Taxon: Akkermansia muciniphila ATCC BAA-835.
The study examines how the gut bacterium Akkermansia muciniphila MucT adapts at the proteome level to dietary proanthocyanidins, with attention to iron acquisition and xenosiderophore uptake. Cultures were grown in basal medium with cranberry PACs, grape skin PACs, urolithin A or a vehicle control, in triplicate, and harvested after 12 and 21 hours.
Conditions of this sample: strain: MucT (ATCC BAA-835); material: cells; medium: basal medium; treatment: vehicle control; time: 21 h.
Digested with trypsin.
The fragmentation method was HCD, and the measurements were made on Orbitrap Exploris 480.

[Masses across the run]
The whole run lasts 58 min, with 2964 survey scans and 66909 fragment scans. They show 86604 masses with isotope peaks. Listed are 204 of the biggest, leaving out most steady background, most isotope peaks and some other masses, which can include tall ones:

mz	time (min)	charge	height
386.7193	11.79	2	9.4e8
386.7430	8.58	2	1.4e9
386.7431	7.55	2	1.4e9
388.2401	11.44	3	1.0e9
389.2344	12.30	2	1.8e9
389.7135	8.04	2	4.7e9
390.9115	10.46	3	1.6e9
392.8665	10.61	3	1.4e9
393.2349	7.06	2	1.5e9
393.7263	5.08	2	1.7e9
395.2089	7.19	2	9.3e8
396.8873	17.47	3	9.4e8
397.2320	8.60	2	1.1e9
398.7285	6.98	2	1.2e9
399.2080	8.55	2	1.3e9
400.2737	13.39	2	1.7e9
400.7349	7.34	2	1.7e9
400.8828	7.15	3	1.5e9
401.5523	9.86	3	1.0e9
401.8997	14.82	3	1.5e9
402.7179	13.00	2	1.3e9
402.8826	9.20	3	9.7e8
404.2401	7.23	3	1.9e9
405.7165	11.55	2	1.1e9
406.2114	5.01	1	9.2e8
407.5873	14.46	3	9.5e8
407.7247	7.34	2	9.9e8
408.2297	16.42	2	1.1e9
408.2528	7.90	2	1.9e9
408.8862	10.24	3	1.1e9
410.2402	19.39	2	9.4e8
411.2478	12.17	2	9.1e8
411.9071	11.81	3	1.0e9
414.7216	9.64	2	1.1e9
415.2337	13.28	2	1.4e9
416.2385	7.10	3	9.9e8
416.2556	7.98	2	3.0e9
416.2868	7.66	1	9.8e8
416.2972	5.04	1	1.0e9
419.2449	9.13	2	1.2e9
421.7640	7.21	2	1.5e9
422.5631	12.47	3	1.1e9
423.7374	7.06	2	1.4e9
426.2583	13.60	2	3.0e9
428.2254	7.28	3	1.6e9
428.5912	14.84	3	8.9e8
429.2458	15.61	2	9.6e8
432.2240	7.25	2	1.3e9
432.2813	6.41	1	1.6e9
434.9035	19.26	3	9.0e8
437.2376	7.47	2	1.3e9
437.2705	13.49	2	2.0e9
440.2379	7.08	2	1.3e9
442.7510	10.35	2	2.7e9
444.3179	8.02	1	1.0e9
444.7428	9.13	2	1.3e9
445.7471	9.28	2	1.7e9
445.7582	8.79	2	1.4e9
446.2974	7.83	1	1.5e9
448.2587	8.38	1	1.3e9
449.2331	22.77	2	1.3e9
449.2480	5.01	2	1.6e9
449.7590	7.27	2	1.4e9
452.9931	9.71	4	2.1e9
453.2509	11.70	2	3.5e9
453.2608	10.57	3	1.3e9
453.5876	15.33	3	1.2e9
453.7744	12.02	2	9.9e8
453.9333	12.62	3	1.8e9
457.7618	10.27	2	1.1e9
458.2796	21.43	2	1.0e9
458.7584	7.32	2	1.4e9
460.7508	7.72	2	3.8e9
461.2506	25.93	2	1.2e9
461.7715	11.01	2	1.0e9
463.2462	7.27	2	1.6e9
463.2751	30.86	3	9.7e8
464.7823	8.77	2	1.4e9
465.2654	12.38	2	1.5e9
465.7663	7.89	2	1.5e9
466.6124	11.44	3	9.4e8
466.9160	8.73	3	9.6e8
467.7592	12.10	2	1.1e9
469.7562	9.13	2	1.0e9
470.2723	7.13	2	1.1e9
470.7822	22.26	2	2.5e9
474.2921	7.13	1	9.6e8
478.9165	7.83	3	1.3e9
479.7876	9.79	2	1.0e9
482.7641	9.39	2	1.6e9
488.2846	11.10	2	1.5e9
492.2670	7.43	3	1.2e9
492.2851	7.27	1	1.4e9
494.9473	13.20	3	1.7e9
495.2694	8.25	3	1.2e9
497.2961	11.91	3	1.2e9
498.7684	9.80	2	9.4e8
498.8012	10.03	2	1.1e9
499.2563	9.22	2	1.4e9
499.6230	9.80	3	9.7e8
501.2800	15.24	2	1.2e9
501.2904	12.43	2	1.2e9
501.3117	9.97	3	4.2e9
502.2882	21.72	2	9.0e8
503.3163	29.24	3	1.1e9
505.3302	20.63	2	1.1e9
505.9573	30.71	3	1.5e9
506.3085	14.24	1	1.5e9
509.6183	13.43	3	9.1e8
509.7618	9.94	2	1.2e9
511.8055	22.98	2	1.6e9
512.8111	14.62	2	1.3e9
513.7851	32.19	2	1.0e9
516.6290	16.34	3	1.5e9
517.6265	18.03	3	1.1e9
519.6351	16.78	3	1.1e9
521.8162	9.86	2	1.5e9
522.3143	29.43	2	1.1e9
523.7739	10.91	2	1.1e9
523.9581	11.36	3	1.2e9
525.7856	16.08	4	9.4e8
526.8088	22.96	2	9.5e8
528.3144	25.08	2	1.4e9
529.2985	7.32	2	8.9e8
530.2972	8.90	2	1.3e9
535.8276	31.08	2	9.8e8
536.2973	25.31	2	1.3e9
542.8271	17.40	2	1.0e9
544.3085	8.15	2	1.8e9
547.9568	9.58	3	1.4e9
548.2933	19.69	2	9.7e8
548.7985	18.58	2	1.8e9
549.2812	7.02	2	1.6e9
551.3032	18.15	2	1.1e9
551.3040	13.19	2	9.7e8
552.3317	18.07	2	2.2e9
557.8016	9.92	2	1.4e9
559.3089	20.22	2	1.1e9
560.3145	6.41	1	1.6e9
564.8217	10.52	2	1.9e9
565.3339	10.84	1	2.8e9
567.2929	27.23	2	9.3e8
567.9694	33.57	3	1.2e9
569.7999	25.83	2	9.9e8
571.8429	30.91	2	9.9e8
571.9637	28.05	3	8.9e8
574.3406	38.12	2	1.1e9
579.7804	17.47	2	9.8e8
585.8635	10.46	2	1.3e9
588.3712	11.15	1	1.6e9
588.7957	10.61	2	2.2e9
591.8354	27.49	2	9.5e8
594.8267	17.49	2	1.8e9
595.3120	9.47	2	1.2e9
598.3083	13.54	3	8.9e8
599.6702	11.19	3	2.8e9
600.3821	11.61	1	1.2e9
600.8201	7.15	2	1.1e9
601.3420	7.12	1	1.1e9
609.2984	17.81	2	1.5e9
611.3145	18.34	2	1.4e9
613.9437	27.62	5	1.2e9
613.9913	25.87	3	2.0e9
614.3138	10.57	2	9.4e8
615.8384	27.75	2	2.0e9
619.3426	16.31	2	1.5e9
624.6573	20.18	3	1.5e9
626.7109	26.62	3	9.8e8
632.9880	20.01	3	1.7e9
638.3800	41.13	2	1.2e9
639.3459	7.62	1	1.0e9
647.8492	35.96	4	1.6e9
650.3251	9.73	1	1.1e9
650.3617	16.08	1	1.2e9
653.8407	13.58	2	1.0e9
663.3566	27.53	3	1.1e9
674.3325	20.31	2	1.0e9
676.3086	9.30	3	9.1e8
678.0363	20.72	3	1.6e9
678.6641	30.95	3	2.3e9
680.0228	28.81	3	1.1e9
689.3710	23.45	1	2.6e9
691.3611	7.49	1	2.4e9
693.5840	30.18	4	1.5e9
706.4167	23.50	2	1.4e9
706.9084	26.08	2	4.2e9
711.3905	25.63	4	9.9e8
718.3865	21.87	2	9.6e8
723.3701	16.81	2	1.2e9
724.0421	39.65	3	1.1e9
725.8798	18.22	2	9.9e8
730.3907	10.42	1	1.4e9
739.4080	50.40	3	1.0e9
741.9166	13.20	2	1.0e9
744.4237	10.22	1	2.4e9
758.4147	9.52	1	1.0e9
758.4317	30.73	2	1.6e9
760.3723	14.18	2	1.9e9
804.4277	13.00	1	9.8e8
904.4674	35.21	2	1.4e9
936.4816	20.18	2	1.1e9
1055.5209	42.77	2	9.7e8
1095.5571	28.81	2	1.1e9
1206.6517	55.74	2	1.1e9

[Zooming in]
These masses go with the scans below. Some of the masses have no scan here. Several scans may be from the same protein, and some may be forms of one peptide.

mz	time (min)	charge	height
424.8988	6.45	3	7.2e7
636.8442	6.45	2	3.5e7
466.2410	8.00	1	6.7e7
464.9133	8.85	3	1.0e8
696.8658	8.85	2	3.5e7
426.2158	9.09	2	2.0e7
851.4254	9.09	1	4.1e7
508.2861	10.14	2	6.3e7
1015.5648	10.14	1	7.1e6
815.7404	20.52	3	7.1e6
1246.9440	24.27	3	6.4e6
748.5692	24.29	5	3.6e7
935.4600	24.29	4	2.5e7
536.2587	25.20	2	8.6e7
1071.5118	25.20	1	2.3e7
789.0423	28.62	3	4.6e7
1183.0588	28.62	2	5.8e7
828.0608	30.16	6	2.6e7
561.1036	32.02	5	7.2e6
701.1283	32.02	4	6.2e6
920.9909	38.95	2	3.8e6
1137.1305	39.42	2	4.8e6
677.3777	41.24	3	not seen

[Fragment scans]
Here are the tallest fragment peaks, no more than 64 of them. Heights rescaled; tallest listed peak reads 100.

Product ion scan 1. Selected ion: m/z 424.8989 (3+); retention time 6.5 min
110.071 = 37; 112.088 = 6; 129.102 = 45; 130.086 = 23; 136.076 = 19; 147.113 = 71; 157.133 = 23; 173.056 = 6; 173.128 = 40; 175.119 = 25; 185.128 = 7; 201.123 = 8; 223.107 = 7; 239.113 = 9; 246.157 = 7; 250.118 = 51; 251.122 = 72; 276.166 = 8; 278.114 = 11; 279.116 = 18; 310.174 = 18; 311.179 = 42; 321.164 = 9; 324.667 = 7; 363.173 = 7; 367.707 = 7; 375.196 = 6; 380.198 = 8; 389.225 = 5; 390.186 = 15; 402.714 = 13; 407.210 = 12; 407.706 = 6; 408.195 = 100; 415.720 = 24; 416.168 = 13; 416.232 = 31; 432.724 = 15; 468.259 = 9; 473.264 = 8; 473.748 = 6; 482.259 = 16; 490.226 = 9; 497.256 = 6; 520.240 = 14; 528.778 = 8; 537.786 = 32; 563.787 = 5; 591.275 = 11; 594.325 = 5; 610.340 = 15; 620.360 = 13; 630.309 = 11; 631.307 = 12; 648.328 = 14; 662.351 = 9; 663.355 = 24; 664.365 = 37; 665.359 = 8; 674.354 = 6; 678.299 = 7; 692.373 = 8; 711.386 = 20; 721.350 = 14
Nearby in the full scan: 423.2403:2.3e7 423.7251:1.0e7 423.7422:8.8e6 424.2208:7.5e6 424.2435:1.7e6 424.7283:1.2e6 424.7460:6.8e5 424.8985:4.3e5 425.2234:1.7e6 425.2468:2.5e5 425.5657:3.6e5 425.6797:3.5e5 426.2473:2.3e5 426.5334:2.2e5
Rank 1: HRKDQQAVYK (probable, 90%)
Peak labels:
147.113 → y1 +K
310.174 → y2 +Y
432.724 → b7²⁺
482.259 → b8²⁺ +V
563.787 → b9²⁺ +Y
129.102 → y1-H2O
130.086 → y1-NH3
648.328 → b5-NH3
324.667 → b5-NH3²⁺
473.748 → b8-NH3²⁺
110.071 → imm. H
112.088 → imm. R-NH3
136.076 → imm. Y

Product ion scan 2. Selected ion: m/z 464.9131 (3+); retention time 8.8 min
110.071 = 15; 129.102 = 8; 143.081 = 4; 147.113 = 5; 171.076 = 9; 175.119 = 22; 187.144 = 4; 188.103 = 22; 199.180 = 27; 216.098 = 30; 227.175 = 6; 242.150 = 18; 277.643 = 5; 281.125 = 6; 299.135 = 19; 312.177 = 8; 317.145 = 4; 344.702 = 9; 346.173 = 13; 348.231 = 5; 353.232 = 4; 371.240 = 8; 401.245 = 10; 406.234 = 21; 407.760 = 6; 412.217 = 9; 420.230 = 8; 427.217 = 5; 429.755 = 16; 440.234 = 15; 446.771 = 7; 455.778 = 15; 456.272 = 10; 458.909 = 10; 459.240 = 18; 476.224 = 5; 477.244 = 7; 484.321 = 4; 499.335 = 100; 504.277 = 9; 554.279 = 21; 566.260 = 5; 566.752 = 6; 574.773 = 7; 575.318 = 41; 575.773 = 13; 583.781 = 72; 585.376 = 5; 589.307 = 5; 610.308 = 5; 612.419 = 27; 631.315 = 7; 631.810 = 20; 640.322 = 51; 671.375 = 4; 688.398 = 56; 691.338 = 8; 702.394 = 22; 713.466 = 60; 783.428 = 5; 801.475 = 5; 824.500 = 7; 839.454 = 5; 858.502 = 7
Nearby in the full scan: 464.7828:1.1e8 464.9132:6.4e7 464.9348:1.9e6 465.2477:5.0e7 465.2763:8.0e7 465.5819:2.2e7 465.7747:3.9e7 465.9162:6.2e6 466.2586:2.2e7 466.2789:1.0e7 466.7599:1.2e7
Rank 1: LIFRGDHNQHR (confident, 99%)
Peak labels:
175.119 → y1 +R
312.177 → y2 +H
440.234 → y3 +Q
554.279 → y4 +N
277.643 → y4²⁺
691.338 → y5 +H
346.173 → y5²⁺
583.781 → y9²⁺
640.322 → y10²⁺ +I
427.217 → y10³⁺
227.175 → b2 +LI
702.394 → b6
839.454 → b7 +H
420.230 → b7²⁺
574.773 → y9-H2O²⁺
631.315 → y10-H2O²⁺
631.810 → y10-NH3²⁺
199.180 → a2
458.909 → precursor-H2O³⁺
459.240 → precursor-NH3³⁺
476.224 → internal-FRGD
110.071 → imm. H
Likely co-fragmented peptide: NTTIPVRK (2+, m/z 464.78): y1 147.113, b2 216.098, b3 317.145, y4 499.335, y5 612.419, y6 713.466

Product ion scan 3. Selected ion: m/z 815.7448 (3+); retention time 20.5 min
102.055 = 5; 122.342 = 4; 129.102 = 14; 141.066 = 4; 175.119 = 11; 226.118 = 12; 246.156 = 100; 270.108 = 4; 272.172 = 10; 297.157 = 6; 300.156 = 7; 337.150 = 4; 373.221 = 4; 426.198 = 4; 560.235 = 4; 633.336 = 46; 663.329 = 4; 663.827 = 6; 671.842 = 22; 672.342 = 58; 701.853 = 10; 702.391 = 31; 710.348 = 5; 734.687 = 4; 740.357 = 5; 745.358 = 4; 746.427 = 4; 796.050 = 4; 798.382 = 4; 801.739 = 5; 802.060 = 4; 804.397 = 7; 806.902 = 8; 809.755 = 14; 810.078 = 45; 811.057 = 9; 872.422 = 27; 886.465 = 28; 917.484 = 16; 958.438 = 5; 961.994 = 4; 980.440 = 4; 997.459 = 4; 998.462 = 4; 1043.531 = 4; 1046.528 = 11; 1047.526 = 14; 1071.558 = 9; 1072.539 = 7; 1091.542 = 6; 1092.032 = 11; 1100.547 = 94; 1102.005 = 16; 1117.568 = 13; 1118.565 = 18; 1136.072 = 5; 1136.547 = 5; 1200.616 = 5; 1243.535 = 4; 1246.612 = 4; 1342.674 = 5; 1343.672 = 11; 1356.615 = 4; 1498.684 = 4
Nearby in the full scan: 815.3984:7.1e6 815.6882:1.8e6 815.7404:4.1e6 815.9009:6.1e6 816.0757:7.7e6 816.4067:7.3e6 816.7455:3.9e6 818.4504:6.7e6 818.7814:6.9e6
Compared with scan 2, the neutral mass is about 1052.50 Da heavier. Recurring here: that scan's b6 and y1. Moved by the same mass, divided by the ion's charge: that scan's y5²⁺ to 872.422 (y14²⁺ here).
Rank 1: LIFRGDHNQHRESFAIYDAR (possible, 60%)
Peak labels:
175.119 → y1 +R
246.156 → y2 +A
872.422 → y14²⁺
958.438 → y16²⁺ +GD
740.357 → y18³⁺ +FR
702.391 → b6
1100.547 → b18²⁺
1136.072 → b19²⁺ +A
1200.616 → b10-H2O
1091.542 → b18-H2O²⁺
1092.032 → b18-NH3²⁺
809.755 → precursor-H2O³⁺
810.078 → precursor-NH3³⁺
102.055 → imm. E
Likely co-fragmented peptide: GTEPQAEGNIPYTPR (2+, m/z 815.40): y2 272.172, y3 373.221, y5 633.336, y8 917.484, b10 997.459, y9 1046.528, y10 1117.568, y12 1342.674

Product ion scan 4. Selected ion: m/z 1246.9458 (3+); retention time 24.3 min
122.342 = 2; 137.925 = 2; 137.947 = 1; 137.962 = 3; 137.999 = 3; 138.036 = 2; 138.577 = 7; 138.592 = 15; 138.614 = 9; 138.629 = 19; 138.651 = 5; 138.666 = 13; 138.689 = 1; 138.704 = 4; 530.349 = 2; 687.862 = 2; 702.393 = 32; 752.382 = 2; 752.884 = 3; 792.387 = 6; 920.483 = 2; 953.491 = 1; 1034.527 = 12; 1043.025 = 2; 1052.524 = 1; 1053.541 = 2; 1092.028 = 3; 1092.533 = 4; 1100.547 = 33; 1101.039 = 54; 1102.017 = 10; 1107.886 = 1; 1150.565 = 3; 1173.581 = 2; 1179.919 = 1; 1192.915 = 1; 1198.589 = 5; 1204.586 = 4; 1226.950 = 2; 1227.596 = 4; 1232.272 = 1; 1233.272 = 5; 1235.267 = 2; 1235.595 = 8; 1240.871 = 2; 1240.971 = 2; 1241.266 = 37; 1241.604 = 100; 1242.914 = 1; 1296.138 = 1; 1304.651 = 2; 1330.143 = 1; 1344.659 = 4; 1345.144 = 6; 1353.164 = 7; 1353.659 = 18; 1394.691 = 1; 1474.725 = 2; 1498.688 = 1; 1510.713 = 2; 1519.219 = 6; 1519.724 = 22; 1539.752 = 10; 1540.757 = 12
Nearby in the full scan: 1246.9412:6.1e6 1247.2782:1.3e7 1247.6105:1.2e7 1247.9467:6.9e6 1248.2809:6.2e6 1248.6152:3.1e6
Rank 1: LIFRGDHNQHRESFAIYDARYDNKPLYQSGQ (probable, 90%)
Peak labels:
792.387 → y7
920.483 → y8 +K
1034.527 → y9 +N
1539.752 → y13
1519.219 → y25²⁺
530.349 → b4
702.393 → b6 +GD
953.491 → b8 +HN
687.862 → b11²⁺ +QHR
752.382 → b12²⁺ +E
1043.025 → b17²⁺
1100.547 → b18²⁺ +D
1353.164 → b22²⁺
1510.713 → y25-NH3²⁺
1092.028 → b18-NH3²⁺
1241.266 → precursor-NH3³⁺
752.884 → b12²⁺ M+1
1092.533 → b18-NH3²⁺ M+1
1241.604 → precursor-NH3³⁺ M+1
1353.659 → b22²⁺ M+1
1519.724 → y25²⁺ M+1
1540.757 → y13 M+1

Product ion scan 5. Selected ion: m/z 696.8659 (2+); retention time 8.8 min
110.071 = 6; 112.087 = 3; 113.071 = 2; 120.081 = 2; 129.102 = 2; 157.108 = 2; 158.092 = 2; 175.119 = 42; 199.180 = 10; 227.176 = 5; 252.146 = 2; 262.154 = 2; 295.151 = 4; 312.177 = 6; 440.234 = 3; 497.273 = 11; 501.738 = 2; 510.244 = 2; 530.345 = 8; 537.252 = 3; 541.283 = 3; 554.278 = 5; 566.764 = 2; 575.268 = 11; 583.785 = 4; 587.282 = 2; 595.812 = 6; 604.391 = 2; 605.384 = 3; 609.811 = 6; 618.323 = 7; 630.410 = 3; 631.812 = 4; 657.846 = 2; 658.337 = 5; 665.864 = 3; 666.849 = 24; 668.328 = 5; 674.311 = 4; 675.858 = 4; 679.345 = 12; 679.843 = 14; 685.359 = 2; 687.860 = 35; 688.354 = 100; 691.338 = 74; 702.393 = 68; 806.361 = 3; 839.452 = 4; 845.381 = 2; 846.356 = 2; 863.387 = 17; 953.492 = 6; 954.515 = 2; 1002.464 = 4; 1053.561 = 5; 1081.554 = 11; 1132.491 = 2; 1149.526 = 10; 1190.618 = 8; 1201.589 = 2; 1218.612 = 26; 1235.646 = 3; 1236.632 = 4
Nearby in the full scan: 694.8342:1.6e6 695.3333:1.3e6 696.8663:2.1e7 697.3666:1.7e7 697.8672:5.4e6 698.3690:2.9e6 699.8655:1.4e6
The same neutral mass as scan 2, in a different charge state and at about the same time. The peaks in common include scan 2's b6, b7, y1, y2, y3, y4, y5 and y9²⁺.
Rank 1: LIFRGDHNQHR (confident, 99%)
Peak labels:
175.119 → y1 +R
312.177 → y2 +H
440.234 → y3 +Q
554.278 → y4 +N
691.338 → y5 +H
806.361 → y6 +D
863.387 → y7 +G
510.244 → y8²⁺ +R
583.785 → y9²⁺ +F
227.176 → b2 +LI
530.345 → b4 +FR
702.393 → b6 +GD
839.452 → b7 +H
953.492 → b8 +N
1081.554 → b9 +Q
541.283 → b9²⁺
1218.612 → b10 +H
609.811 → b10²⁺
157.108 → y1-H2O
158.092 → y1-NH3
295.151 → y2-NH3
537.252 → y4-NH3
674.311 → y5-NH3
845.381 → y7-H2O
846.356 → y7-NH3
1002.464 → y8-NH3
501.738 → y8-NH3²⁺
1149.526 → y9-NH3
575.268 → y9-NH3²⁺
631.812 → y10-NH3²⁺
685.359 → b6-NH3
1201.589 → b10-NH3
199.180 → a2
1053.561 → a9
1190.618 → a10
687.860 → precursor-H2O²⁺
688.354 → precursor-NH3²⁺
110.071 → imm. H
112.087 → imm. R-NH3
120.081 → imm. F

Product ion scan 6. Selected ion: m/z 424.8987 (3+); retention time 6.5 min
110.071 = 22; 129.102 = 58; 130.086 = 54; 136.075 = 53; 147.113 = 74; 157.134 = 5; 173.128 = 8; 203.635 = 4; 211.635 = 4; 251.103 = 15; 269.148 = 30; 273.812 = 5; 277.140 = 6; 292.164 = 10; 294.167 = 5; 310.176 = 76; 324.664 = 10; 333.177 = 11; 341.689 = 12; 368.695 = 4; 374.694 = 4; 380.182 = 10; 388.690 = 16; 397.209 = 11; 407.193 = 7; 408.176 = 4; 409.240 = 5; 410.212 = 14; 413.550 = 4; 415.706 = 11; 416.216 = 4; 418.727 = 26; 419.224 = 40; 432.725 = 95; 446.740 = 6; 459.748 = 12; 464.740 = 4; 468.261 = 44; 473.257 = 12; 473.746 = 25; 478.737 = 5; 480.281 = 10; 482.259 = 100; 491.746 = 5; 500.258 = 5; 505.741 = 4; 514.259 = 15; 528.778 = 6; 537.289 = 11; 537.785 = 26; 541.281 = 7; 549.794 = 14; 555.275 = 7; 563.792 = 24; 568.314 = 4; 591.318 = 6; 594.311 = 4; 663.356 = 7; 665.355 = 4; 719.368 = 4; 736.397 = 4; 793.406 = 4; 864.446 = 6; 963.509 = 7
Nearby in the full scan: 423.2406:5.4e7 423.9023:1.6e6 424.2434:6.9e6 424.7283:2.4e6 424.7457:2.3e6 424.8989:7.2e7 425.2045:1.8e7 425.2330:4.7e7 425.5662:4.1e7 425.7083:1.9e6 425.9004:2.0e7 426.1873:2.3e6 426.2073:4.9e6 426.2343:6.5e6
Same precursor as scan 1 and at about the same time. Recurring here: that scan's b7²⁺, b8²⁺, b9²⁺, y1 and y2.
Rank 1: HRKDQQAVYK (confident, 99%)
Peak labels:
147.113 → y1 +K
310.176 → y2 +Y
409.240 → y3 +V
480.281 → y4 +A
736.397 → y6 +QQ
568.314 → y9²⁺ +RKD
294.167 → b2 +HR
211.635 → b3²⁺ +K
537.289 → b4 +D
269.148 → b4²⁺
333.177 → b5²⁺ +Q
793.406 → b6 +Q
397.209 → b6²⁺
864.446 → b7 +A
432.725 → b7²⁺
963.509 → b8 +V
482.259 → b8²⁺
563.792 → b9²⁺ +Y
129.102 → y1-H2O
130.086 → y1-NH3
292.164 → y2-H2O
591.318 → y5-NH3
719.368 → y6-NH3
277.140 → b2-NH3
324.664 → b5-NH3²⁺
388.690 → b6-NH3²⁺
473.257 → b8-H2O²⁺
473.746 → b8-NH3²⁺
555.275 → b9-NH3²⁺
419.224 → precursor-NH3³⁺
110.071 → imm. H
136.075 → imm. Y

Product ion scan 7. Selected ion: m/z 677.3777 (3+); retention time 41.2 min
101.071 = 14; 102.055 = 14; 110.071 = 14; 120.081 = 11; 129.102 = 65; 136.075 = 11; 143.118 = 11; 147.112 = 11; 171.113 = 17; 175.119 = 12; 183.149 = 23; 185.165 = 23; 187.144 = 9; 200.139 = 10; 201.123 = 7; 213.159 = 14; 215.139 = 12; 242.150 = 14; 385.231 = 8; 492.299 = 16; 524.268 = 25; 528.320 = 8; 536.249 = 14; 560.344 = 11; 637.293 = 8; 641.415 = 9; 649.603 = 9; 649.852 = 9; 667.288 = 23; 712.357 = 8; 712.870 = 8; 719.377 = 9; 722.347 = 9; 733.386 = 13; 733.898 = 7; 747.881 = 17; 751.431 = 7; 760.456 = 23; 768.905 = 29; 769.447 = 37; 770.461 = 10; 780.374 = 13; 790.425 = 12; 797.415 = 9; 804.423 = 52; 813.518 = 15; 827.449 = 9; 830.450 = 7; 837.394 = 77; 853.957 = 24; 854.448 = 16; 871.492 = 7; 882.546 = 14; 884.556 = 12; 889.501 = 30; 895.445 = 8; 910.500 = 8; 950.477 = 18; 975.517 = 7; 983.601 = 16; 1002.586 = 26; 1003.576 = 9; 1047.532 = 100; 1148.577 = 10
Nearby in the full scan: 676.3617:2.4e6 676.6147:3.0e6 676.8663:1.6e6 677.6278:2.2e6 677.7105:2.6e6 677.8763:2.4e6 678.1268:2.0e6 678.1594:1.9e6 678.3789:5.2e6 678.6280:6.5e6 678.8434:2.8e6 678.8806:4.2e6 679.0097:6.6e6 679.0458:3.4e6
Rank 1: AKTQVLQITPIGLMEMTR (confident, 99%)
Peak labels:
175.119 → y1 +R
536.249 → y4 +EMT
667.288 → y5 +M
780.374 → y6 +L
837.394 → y7 +G
950.477 → y8 +I
1047.532 → y9 +P
524.268 → y9²⁺
1148.577 → y10 +T
200.139 → b2 +AK
385.231 → b7²⁺
882.546 → b8 +I
492.299 → b9²⁺ +T
101.071 → imm. Q
102.055 → imm. E
Likely co-fragmented peptide: LGADTTKKHAEEALAAVLESIKEGVK (4+, m/z 677.88): y1 147.112, b2 171.113, b3 242.150, y7 760.456, y8 889.501, y9 1002.586

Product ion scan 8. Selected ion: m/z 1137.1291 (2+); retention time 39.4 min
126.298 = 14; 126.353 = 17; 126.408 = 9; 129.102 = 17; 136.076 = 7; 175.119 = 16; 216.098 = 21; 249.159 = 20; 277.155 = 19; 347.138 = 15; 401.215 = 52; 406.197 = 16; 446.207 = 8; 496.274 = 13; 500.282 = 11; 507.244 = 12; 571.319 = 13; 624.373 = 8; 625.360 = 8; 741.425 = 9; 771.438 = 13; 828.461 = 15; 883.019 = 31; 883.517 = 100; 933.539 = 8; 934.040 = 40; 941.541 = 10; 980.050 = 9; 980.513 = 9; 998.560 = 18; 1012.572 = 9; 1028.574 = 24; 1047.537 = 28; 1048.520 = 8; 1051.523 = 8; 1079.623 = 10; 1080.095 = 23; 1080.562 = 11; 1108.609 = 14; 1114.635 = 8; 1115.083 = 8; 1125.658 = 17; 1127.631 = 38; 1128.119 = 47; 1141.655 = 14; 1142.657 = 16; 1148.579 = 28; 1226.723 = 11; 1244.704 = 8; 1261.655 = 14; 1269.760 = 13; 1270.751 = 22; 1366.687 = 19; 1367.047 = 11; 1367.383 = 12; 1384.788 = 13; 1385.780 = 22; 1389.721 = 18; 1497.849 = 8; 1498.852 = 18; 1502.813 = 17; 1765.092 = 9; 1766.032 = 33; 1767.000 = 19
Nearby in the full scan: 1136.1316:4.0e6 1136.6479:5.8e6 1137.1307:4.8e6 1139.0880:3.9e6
Against scan 7, the neutral mass is about 243.13 Da heavier. Shared peaks include that scan's y1, y9 and y10. Shifted by that mass: that scan's b8 to 1125.658 (b10 here).
Rank 1: DKAKTQVLQITPIGLMEMTR (probable, 90%)
Peak labels:
175.119 → y1 +R
1047.537 → y9
1148.579 → y10 +T
1261.655 → y11 +I
1389.721 → y12 +Q
1502.813 → y13 +L
980.050 → y17²⁺
1079.623 → y19²⁺ +KA
771.438 → b7
1012.572 → b9 +LQ
1125.658 → b10 +I
1226.723 → b11 +T
1128.119 → precursor-H2O²⁺
Likely co-fragmented peptide: IYETPGLLDKLSLSGIAVPER (2+, m/z 1136.15): b2 277.155, y3 401.215, b3 406.197, y4 500.282, b4 507.244, y5 571.319, y7 741.425, y8 828.461, y9 941.541, y10 1028.574, y11 1141.655, y12 1269.760, y13 1384.788

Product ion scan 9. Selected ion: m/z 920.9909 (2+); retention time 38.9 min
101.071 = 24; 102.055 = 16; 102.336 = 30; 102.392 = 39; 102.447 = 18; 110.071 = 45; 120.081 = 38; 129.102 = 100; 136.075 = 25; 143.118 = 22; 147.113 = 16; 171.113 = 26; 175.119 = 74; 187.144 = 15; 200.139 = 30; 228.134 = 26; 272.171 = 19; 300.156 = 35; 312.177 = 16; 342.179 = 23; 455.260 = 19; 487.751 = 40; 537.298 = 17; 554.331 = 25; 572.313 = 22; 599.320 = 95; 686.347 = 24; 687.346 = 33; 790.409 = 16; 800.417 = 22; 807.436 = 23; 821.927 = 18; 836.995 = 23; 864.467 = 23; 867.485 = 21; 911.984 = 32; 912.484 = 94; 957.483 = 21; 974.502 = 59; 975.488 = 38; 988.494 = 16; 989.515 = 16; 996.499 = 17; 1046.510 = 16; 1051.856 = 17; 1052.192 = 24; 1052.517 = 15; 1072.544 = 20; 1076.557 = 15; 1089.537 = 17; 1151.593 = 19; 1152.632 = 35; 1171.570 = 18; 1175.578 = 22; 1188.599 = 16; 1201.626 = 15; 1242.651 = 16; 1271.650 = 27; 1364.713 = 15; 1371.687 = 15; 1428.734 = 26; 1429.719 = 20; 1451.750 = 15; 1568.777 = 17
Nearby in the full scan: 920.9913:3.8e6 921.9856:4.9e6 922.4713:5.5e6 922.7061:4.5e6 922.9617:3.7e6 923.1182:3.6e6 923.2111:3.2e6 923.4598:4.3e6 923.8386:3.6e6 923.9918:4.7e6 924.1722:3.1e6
Rank 1: NIGGLVVVDFIDMRHR (probable, 90%)
Peak labels:
175.119 → y1 +R
312.177 → y2 +H
599.320 → y4 +MR
974.502 → y7 +FID
1089.537 → y8 +D
1188.599 → y9 +V
807.436 → y14²⁺
228.134 → b2 +NI
342.179 → b4 +GG
455.260 → b5 +L
554.331 → b6 +V
867.485 → b9 +VVD
1242.651 → b12 +FID
957.483 → y7-NH3
1171.570 → y9-NH3
537.298 → b6-NH3
200.139 → a2
911.984 → precursor-H2O²⁺
912.484 → precursor-NH3²⁺
143.118 → internal-IG-CO
171.113 → internal-IG
110.071 → imm. H
120.081 → imm. F

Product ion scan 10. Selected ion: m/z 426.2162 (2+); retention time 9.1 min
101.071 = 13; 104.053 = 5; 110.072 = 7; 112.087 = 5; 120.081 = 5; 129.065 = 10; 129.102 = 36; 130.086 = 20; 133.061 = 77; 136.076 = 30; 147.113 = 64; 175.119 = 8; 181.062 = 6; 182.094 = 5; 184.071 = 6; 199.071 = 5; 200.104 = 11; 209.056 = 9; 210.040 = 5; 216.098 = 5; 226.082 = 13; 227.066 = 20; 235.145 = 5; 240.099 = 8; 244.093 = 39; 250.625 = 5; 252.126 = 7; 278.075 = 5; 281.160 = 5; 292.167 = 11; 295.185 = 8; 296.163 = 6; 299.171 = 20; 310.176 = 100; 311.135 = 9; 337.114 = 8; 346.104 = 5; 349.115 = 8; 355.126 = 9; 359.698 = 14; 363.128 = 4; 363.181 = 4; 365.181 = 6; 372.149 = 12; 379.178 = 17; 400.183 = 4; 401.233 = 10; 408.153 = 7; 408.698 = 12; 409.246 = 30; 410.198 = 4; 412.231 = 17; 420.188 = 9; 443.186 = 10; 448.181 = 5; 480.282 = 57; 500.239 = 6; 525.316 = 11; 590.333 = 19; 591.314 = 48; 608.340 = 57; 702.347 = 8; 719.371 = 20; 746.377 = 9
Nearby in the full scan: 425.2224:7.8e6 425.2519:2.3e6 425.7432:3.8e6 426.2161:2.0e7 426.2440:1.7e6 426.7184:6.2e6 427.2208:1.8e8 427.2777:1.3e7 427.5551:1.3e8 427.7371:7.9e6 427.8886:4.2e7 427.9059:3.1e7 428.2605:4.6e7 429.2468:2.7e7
Relative to scan 6, the neutral mass is about 421.26 Da lighter. Shared peaks include that scan's y1, y2, y3 and y4. Shifted by that mass: scan 6's b6 to 372.149 (b3 here), b7 to 443.186 (b4 here).
Rank 1: DQQAVYK (confident, 99%)
Peak labels:
147.113 → y1 +K
310.176 → y2 +Y
409.246 → y3 +V
480.282 → y4 +A
608.340 → y5 +Q
244.093 → b2 +DQ
372.149 → b3 +Q
443.186 → b4 +A
129.102 → y1-H2O
130.086 → y1-NH3
292.167 → y2-H2O
591.314 → y5-NH3
296.163 → y5-NH3²⁺
719.371 → y6-NH3
226.082 → b2-H2O
227.066 → b2-NH3
355.126 → b3-NH3
216.098 → a2
200.104 → internal-QA
299.171 → internal-QAV
101.071 → imm. Q
136.076 → imm. Y

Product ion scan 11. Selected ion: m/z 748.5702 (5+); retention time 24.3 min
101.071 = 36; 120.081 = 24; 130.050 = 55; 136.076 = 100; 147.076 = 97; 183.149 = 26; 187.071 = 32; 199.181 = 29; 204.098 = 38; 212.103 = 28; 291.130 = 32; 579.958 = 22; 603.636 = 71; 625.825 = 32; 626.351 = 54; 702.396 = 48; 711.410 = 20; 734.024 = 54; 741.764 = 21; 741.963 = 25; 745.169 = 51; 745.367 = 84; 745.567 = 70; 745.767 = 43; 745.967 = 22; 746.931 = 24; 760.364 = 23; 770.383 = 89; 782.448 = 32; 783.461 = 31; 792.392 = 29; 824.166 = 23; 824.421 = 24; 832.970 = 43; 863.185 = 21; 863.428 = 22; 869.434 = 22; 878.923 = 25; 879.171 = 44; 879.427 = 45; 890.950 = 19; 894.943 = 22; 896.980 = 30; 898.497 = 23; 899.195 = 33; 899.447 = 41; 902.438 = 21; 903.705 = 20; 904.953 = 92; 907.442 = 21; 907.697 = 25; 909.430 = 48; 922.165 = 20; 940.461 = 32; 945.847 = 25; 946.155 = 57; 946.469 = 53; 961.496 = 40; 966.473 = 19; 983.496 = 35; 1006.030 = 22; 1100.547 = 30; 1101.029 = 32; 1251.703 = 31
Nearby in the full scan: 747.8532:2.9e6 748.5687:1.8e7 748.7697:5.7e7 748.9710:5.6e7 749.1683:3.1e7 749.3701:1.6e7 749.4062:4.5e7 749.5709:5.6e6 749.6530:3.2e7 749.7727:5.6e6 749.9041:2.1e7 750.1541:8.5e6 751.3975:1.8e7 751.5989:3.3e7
Same neutral mass as scan 4, at another charge and at about the same time. Recurring here: that scan's b6, b18²⁺ and y7.
Rank 1: LIFRGDHNQHRESFAIYDARYDNKPLYQSGQ (probable, 90%)
Peak labels:
147.076 → y1 +Q
204.098 → y2 +G
291.130 → y3 +S
792.392 → y7
770.383 → y13²⁺
909.430 → y15²⁺ +YD
702.396 → b6
869.434 → b14²⁺
579.958 → b14³⁺
904.953 → b15²⁺ +A
603.636 → b15³⁺
961.496 → b16²⁺ +I
1100.547 → b18²⁺ +YD
734.024 → b18³⁺
902.438 → b22³⁺
940.461 → b23³⁺ +N
130.050 → y1-NH3
187.071 → y2-NH3
199.181 → a2
745.169 → precursor-NH3⁵⁺
101.071 → imm. Q
120.081 → imm. F
136.076 → imm. Y
745.367 → precursor-NH3⁵⁺ M+1
745.567 → precursor-NH3⁵⁺ M+2
745.767 → precursor-NH3⁵⁺ M+3

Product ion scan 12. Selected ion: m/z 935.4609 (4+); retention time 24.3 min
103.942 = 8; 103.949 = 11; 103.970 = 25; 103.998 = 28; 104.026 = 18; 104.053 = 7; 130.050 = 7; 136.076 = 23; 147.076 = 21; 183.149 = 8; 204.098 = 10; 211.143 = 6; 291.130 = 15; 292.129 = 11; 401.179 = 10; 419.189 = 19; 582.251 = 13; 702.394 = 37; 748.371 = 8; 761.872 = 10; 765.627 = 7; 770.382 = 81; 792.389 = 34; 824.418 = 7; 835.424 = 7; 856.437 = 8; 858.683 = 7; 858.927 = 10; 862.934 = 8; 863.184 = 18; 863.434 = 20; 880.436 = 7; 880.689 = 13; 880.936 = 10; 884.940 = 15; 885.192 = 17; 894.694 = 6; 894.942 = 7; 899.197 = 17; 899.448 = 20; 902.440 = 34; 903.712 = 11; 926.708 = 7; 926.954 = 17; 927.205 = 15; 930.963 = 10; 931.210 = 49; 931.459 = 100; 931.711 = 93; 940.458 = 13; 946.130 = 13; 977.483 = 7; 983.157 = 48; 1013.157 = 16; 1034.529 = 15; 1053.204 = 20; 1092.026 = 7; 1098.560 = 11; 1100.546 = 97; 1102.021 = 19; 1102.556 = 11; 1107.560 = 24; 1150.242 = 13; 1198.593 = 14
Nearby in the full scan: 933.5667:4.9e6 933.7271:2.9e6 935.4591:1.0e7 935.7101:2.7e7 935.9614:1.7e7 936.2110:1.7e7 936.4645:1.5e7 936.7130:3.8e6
The same neutral mass as scan 11, at another charge and at about the same time. Recurring here: scan 11's b18²⁺, b22³⁺, b23³⁺, y1, y2, y3, y7 and y13²⁺.
Rank 1: LIFRGDHNQHRESFAIYDARYDNKPLYQSGQ (probable, 90%)
Peak labels:
147.076 → y1 +Q
204.098 → y2 +G
291.130 → y3 +S
419.189 → y4 +Q
582.251 → y5 +Y
792.389 → y7 +PL
1034.529 → y9 +NK
770.382 → y13²⁺
1013.157 → y25³⁺
702.394 → b6
1100.546 → b18²⁺
902.440 → b22³⁺
940.458 → b23³⁺ +N
983.157 → b24³⁺ +K
1053.204 → b26³⁺ +PL
1107.560 → b27³⁺ +Y
1150.242 → b28³⁺ +Q
130.050 → y1-NH3
401.179 → y4-H2O
761.872 → y13-NH3²⁺
1092.026 → b18-NH3²⁺
930.963 → precursor-H2O⁴⁺
931.210 → precursor-NH3⁴⁺
183.149 → internal-PL-CO
211.143 → internal-PL
292.129 → internal-YQ
136.076 → imm. Y
931.459 → precursor-NH3⁴⁺ M+1
931.711 → precursor-NH3⁴⁺ M+2

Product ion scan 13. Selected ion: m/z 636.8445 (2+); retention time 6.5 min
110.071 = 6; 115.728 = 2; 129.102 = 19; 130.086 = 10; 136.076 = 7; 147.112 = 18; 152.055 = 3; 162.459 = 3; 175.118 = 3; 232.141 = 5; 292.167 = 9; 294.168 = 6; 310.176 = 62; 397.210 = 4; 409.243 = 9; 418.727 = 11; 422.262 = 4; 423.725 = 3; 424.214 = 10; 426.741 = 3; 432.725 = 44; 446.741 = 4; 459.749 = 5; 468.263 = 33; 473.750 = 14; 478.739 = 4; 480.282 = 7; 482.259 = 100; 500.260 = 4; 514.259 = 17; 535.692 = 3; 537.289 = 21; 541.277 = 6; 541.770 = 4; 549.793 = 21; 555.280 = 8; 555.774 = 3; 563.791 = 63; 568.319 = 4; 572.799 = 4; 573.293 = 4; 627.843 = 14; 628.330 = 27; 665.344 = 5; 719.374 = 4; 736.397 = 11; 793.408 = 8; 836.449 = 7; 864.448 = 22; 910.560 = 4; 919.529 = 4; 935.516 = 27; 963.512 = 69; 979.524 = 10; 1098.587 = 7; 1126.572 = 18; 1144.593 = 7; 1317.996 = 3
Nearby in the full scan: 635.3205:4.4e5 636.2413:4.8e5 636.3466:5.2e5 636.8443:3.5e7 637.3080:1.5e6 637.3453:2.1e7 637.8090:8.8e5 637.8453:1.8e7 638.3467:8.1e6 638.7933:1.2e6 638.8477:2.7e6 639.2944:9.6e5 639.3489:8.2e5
Same neutral mass as scan 6, in a different charge state and at about the same time. Recurring here: scan 6's b8²⁺, b9²⁺, y1, y2, y3, y4, y6 and y9²⁺.
Rank 1: HRKDQQAVYK (confident, 99%)
Peak labels:
147.112 → y1 +K
310.176 → y2 +Y
409.243 → y3 +V
480.282 → y4 +A
736.397 → y6 +QQ
979.524 → y8 +KD
568.319 → y9²⁺ +R
294.168 → b2 +HR
422.262 → b3 +K
537.289 → b4 +D
665.344 → b5 +Q
793.408 → b6 +Q
397.210 → b6²⁺
864.448 → b7 +A
432.725 → b7²⁺
963.512 → b8 +V
482.259 → b8²⁺
1126.572 → b9 +Y
563.791 → b9²⁺
129.102 → y1-H2O
130.086 → y1-NH3
292.167 → y2-H2O
719.374 → y6-NH3
423.725 → b7-H2O²⁺
424.214 → b7-NH3²⁺
473.750 → b8-NH3²⁺
555.280 → b9-NH3²⁺
836.449 → a7
935.516 → a8
1098.587 → a9
627.843 → precursor-H2O²⁺
628.330 → precursor-NH3²⁺
110.071 → imm. H
136.076 → imm. Y

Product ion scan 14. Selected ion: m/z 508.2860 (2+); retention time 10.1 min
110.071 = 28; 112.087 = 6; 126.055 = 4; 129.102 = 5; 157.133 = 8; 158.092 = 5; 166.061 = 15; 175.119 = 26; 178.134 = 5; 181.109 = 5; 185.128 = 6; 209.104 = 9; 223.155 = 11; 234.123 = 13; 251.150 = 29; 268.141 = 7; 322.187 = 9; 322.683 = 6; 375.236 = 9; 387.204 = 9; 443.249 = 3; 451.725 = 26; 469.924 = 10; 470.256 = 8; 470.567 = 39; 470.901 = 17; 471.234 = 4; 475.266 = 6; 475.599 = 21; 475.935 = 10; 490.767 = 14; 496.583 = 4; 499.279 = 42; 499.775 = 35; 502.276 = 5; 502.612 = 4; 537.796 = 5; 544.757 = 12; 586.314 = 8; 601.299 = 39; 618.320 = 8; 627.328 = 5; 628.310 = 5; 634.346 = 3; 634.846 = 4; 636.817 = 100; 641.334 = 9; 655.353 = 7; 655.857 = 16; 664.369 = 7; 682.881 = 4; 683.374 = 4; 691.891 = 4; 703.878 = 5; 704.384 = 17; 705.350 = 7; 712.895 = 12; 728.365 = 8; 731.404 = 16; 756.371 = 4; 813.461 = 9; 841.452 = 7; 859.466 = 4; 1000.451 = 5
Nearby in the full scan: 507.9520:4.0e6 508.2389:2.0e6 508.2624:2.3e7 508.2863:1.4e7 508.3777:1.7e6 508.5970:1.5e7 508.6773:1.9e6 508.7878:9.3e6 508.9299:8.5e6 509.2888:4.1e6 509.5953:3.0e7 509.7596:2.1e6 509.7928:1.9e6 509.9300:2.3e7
Rank 1: QRLNESLR (confident, 99%)
Peak labels:
175.119 → y1 +R
375.236 → y3 +SL
618.320 → y5 +NE
731.404 → y6 +L
641.334 → b5
728.365 → b6 +S
841.452 → b7 +L
158.092 → y1-NH3
601.299 → y5-NH3
268.141 → b2-NH3
813.461 → a7
499.279 → precursor-H2O²⁺
499.775 → precursor-NH3²⁺
112.087 → imm. R-NH3

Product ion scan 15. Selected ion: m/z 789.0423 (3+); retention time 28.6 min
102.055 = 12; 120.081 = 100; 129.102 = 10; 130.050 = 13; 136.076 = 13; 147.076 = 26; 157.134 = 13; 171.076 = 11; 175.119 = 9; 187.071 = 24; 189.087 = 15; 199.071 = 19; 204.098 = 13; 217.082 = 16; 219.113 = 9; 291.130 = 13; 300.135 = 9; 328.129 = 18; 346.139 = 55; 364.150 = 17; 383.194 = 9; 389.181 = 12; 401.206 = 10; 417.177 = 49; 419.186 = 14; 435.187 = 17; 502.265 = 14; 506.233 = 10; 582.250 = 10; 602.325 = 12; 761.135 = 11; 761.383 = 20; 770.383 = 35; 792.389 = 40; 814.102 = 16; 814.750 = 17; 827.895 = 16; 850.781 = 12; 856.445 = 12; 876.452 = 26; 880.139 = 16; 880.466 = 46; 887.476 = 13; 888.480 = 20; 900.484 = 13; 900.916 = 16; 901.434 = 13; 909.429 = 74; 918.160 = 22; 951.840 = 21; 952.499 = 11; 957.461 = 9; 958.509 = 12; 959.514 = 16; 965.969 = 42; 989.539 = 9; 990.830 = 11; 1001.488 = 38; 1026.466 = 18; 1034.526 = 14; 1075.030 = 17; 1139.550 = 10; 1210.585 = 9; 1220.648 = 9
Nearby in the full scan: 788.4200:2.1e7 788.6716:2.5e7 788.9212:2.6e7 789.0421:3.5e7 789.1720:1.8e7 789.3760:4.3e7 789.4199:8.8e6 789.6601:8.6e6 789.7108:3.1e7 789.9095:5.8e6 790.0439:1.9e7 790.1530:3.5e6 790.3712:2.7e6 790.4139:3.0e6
Against scan 12, the neutral mass is about 1373.71 Da lighter. Shared peaks include that scan's y1, y2, y3, y4, y5, y7, y9 and y13²⁺.
Rank 1: ESFAIYDARYDNKPLYQSGQ (confident, 99%)
Peak labels:
147.076 → y1 +Q
204.098 → y2 +G
291.130 → y3 +S
419.186 → y4 +Q
582.250 → y5 +Y
792.389 → y7 +PL
1034.526 → y9 +NK
770.383 → y13²⁺
827.895 → y14²⁺ +D
909.429 → y15²⁺ +Y
965.969 → y16²⁺ +I
1001.488 → y17²⁺ +A
1075.030 → y18²⁺ +F
217.082 → b2 +ES
364.150 → b3 +F
435.187 → b4 +A
130.050 → y1-NH3
187.071 → y2-NH3
761.383 → y13-H2O²⁺
900.916 → y15-NH3²⁺
957.461 → y16-NH3²⁺
199.071 → b2-H2O
346.139 → b3-H2O
417.177 → b4-H2O
102.055 → a1
189.087 → a2
219.113 → internal-FA
502.265 → internal-PLYQ
506.233 → internal-YDAR
120.081 → imm. F
136.076 → imm. Y

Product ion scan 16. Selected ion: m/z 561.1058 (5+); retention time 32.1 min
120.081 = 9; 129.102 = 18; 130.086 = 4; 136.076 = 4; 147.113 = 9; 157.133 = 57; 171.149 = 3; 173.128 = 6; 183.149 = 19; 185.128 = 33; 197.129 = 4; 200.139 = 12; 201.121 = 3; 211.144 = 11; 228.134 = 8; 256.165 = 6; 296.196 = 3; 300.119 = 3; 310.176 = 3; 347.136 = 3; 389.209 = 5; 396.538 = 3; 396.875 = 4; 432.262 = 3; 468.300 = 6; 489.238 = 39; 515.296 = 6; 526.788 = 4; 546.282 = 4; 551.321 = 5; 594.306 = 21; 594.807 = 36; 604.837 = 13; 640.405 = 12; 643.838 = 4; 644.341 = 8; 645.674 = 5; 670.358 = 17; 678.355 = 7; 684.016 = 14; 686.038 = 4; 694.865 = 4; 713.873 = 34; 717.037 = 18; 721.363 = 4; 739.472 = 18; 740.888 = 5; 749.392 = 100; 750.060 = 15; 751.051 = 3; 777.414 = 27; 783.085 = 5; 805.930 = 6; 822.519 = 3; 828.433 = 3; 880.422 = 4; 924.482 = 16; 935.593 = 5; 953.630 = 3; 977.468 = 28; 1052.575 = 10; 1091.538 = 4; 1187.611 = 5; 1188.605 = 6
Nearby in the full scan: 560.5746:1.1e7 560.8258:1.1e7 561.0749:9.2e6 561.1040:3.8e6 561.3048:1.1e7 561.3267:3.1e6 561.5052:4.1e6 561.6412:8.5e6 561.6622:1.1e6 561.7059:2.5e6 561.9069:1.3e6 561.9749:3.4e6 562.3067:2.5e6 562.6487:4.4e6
Rank 1: NIGGLVVVDFIDMRHRKDQQAVYK (probable, 90%)
Peak labels:
147.113 → y1 +K
310.176 → y2 +Y
645.674 → y15³⁺
684.016 → y16³⁺ +D
717.037 → y17³⁺ +V
750.060 → y18³⁺ +V
783.085 → y19³⁺ +V
228.134 → b2 +NI
129.102 → y1-H2O
130.086 → y1-NH3
200.139 → a2
120.081 → imm. F
136.076 → imm. Y
Likely co-fragmented peptide: IGKLEVVITVPLPSDYPDRK (4+, m/z 560.57): y4 515.296, b6 640.405, y5 678.355, b7 739.472, y7 880.422, y8 977.468, y10 1187.611

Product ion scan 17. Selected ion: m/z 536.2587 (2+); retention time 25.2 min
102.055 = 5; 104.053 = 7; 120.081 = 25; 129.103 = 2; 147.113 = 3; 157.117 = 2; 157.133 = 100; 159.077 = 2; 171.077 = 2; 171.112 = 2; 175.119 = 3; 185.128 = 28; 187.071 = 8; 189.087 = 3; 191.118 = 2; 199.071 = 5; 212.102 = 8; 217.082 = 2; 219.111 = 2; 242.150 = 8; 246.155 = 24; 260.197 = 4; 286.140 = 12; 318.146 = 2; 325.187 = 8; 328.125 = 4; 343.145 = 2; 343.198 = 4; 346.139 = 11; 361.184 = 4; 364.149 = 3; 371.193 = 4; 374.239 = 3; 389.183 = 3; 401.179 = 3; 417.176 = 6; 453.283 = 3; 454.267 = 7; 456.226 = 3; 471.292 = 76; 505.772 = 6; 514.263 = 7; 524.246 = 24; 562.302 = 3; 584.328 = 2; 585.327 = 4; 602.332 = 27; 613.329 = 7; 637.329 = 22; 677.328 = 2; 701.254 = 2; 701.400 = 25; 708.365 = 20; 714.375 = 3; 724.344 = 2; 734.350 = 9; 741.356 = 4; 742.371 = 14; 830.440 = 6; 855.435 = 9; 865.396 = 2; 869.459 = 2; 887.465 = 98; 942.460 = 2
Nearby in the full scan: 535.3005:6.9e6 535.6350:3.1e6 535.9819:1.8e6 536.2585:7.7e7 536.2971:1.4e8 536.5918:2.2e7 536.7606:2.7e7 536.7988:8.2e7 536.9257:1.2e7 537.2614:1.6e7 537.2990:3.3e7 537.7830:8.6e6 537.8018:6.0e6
Rank 1: ESFAIYDAR (confident, 99%)
Peak labels:
175.119 → y1 +R
246.155 → y2 +A
361.184 → y3 +D
524.246 → y4 +Y
637.329 → y5 +I
708.365 → y6 +A
855.435 → y7 +F
942.460 → y8 +S
217.082 → b2 +ES
364.149 → b3 +F
199.071 → b2-H2O
346.139 → b3-H2O
417.176 → b4-H2O
102.055 → a1
189.087 → a2
120.081 → imm. F
Likely co-fragmented peptide: AIGEVMPNLK (2+, m/z 536.30): y1 147.113, b2 185.128, b3 242.150, y2 260.197, b4 371.193, y3 374.239, y4 471.292, y5 602.332, y6 701.400, y7 830.440, y8 887.465

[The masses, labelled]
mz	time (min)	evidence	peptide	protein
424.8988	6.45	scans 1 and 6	HRKDQQAVYK	Ribonuclease G (A0A2N8I1Y1)
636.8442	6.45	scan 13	HRKDQQAVYK	Ribonuclease G (A0A2N8I1Y1)
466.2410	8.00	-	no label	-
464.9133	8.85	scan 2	LIFRGDHNQHR	Ribonuclease G (A0A2N8I1Y1)
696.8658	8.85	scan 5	LIFRGDHNQHR	Ribonuclease G (A0A2N8I1Y1)
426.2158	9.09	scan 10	DQQAVYK	Ribonuclease G (A0A2N8I1Y1)
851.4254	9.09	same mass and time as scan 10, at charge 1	DQQAVYK	Ribonuclease G (A0A2N8I1Y1)
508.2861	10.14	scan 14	QRLNESLR	Ribonuclease G (A0A2N8I1Y1)
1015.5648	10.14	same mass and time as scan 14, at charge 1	QRLNESLR	Ribonuclease G (A0A2N8I1Y1)
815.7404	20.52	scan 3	LIFRGDHNQHRESFAIYDAR (uncertain)	Ribonuclease G (A0A2N8I1Y1), if the peptide is right
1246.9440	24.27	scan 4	LIFRGDHNQHRESFAIYDARYDNKPLYQSGQ	Ribonuclease G (A0A2N8I1Y1)
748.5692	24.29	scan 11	LIFRGDHNQHRESFAIYDARYDNKPLYQSGQ	Ribonuclease G (A0A2N8I1Y1)
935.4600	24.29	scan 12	LIFRGDHNQHRESFAIYDARYDNKPLYQSGQ	Ribonuclease G (A0A2N8I1Y1)
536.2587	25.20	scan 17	ESFAIYDAR	Ribonuclease G (A0A2N8I1Y1)
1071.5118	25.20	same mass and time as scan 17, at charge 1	ESFAIYDAR	Ribonuclease G (A0A2N8I1Y1)
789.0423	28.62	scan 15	ESFAIYDARYDNKPLYQSGQ	Ribonuclease G (A0A2N8I1Y1)
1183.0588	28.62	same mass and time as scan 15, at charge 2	ESFAIYDARYDNKPLYQSGQ	Ribonuclease G (A0A2N8I1Y1)
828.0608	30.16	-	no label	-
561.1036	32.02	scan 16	NIGGLVVVDFIDMRHRKDQQAVYK	Ribonuclease G (A0A2N8I1Y1)
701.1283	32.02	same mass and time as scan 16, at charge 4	NIGGLVVVDFIDMRHRKDQQAVYK	Ribonuclease G (A0A2N8I1Y1)
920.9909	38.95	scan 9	NIGGLVVVDFIDMRHR	Ribonuclease G (A0A2N8I1Y1)
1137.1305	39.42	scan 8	DKAKTQVLQITPIGLMEMTR	Ribonuclease G (A0A2N8I1Y1)
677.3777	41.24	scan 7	AKTQVLQITPIGLMEMTR	Ribonuclease G (A0A2N8I1Y1)

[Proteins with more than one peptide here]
- Scans 1, 2, 4, 5, 6, 7, 8, 9, 10, 11, 12, 13, 14, 15, 16 and 17: 11 peptides of Ribonuclease G (CXT95_07450, A0A2N8I1Y1). These scans cover residues 367-390, 399-426 and 501-531 of its 531 residues. Scan 3 may belong here too.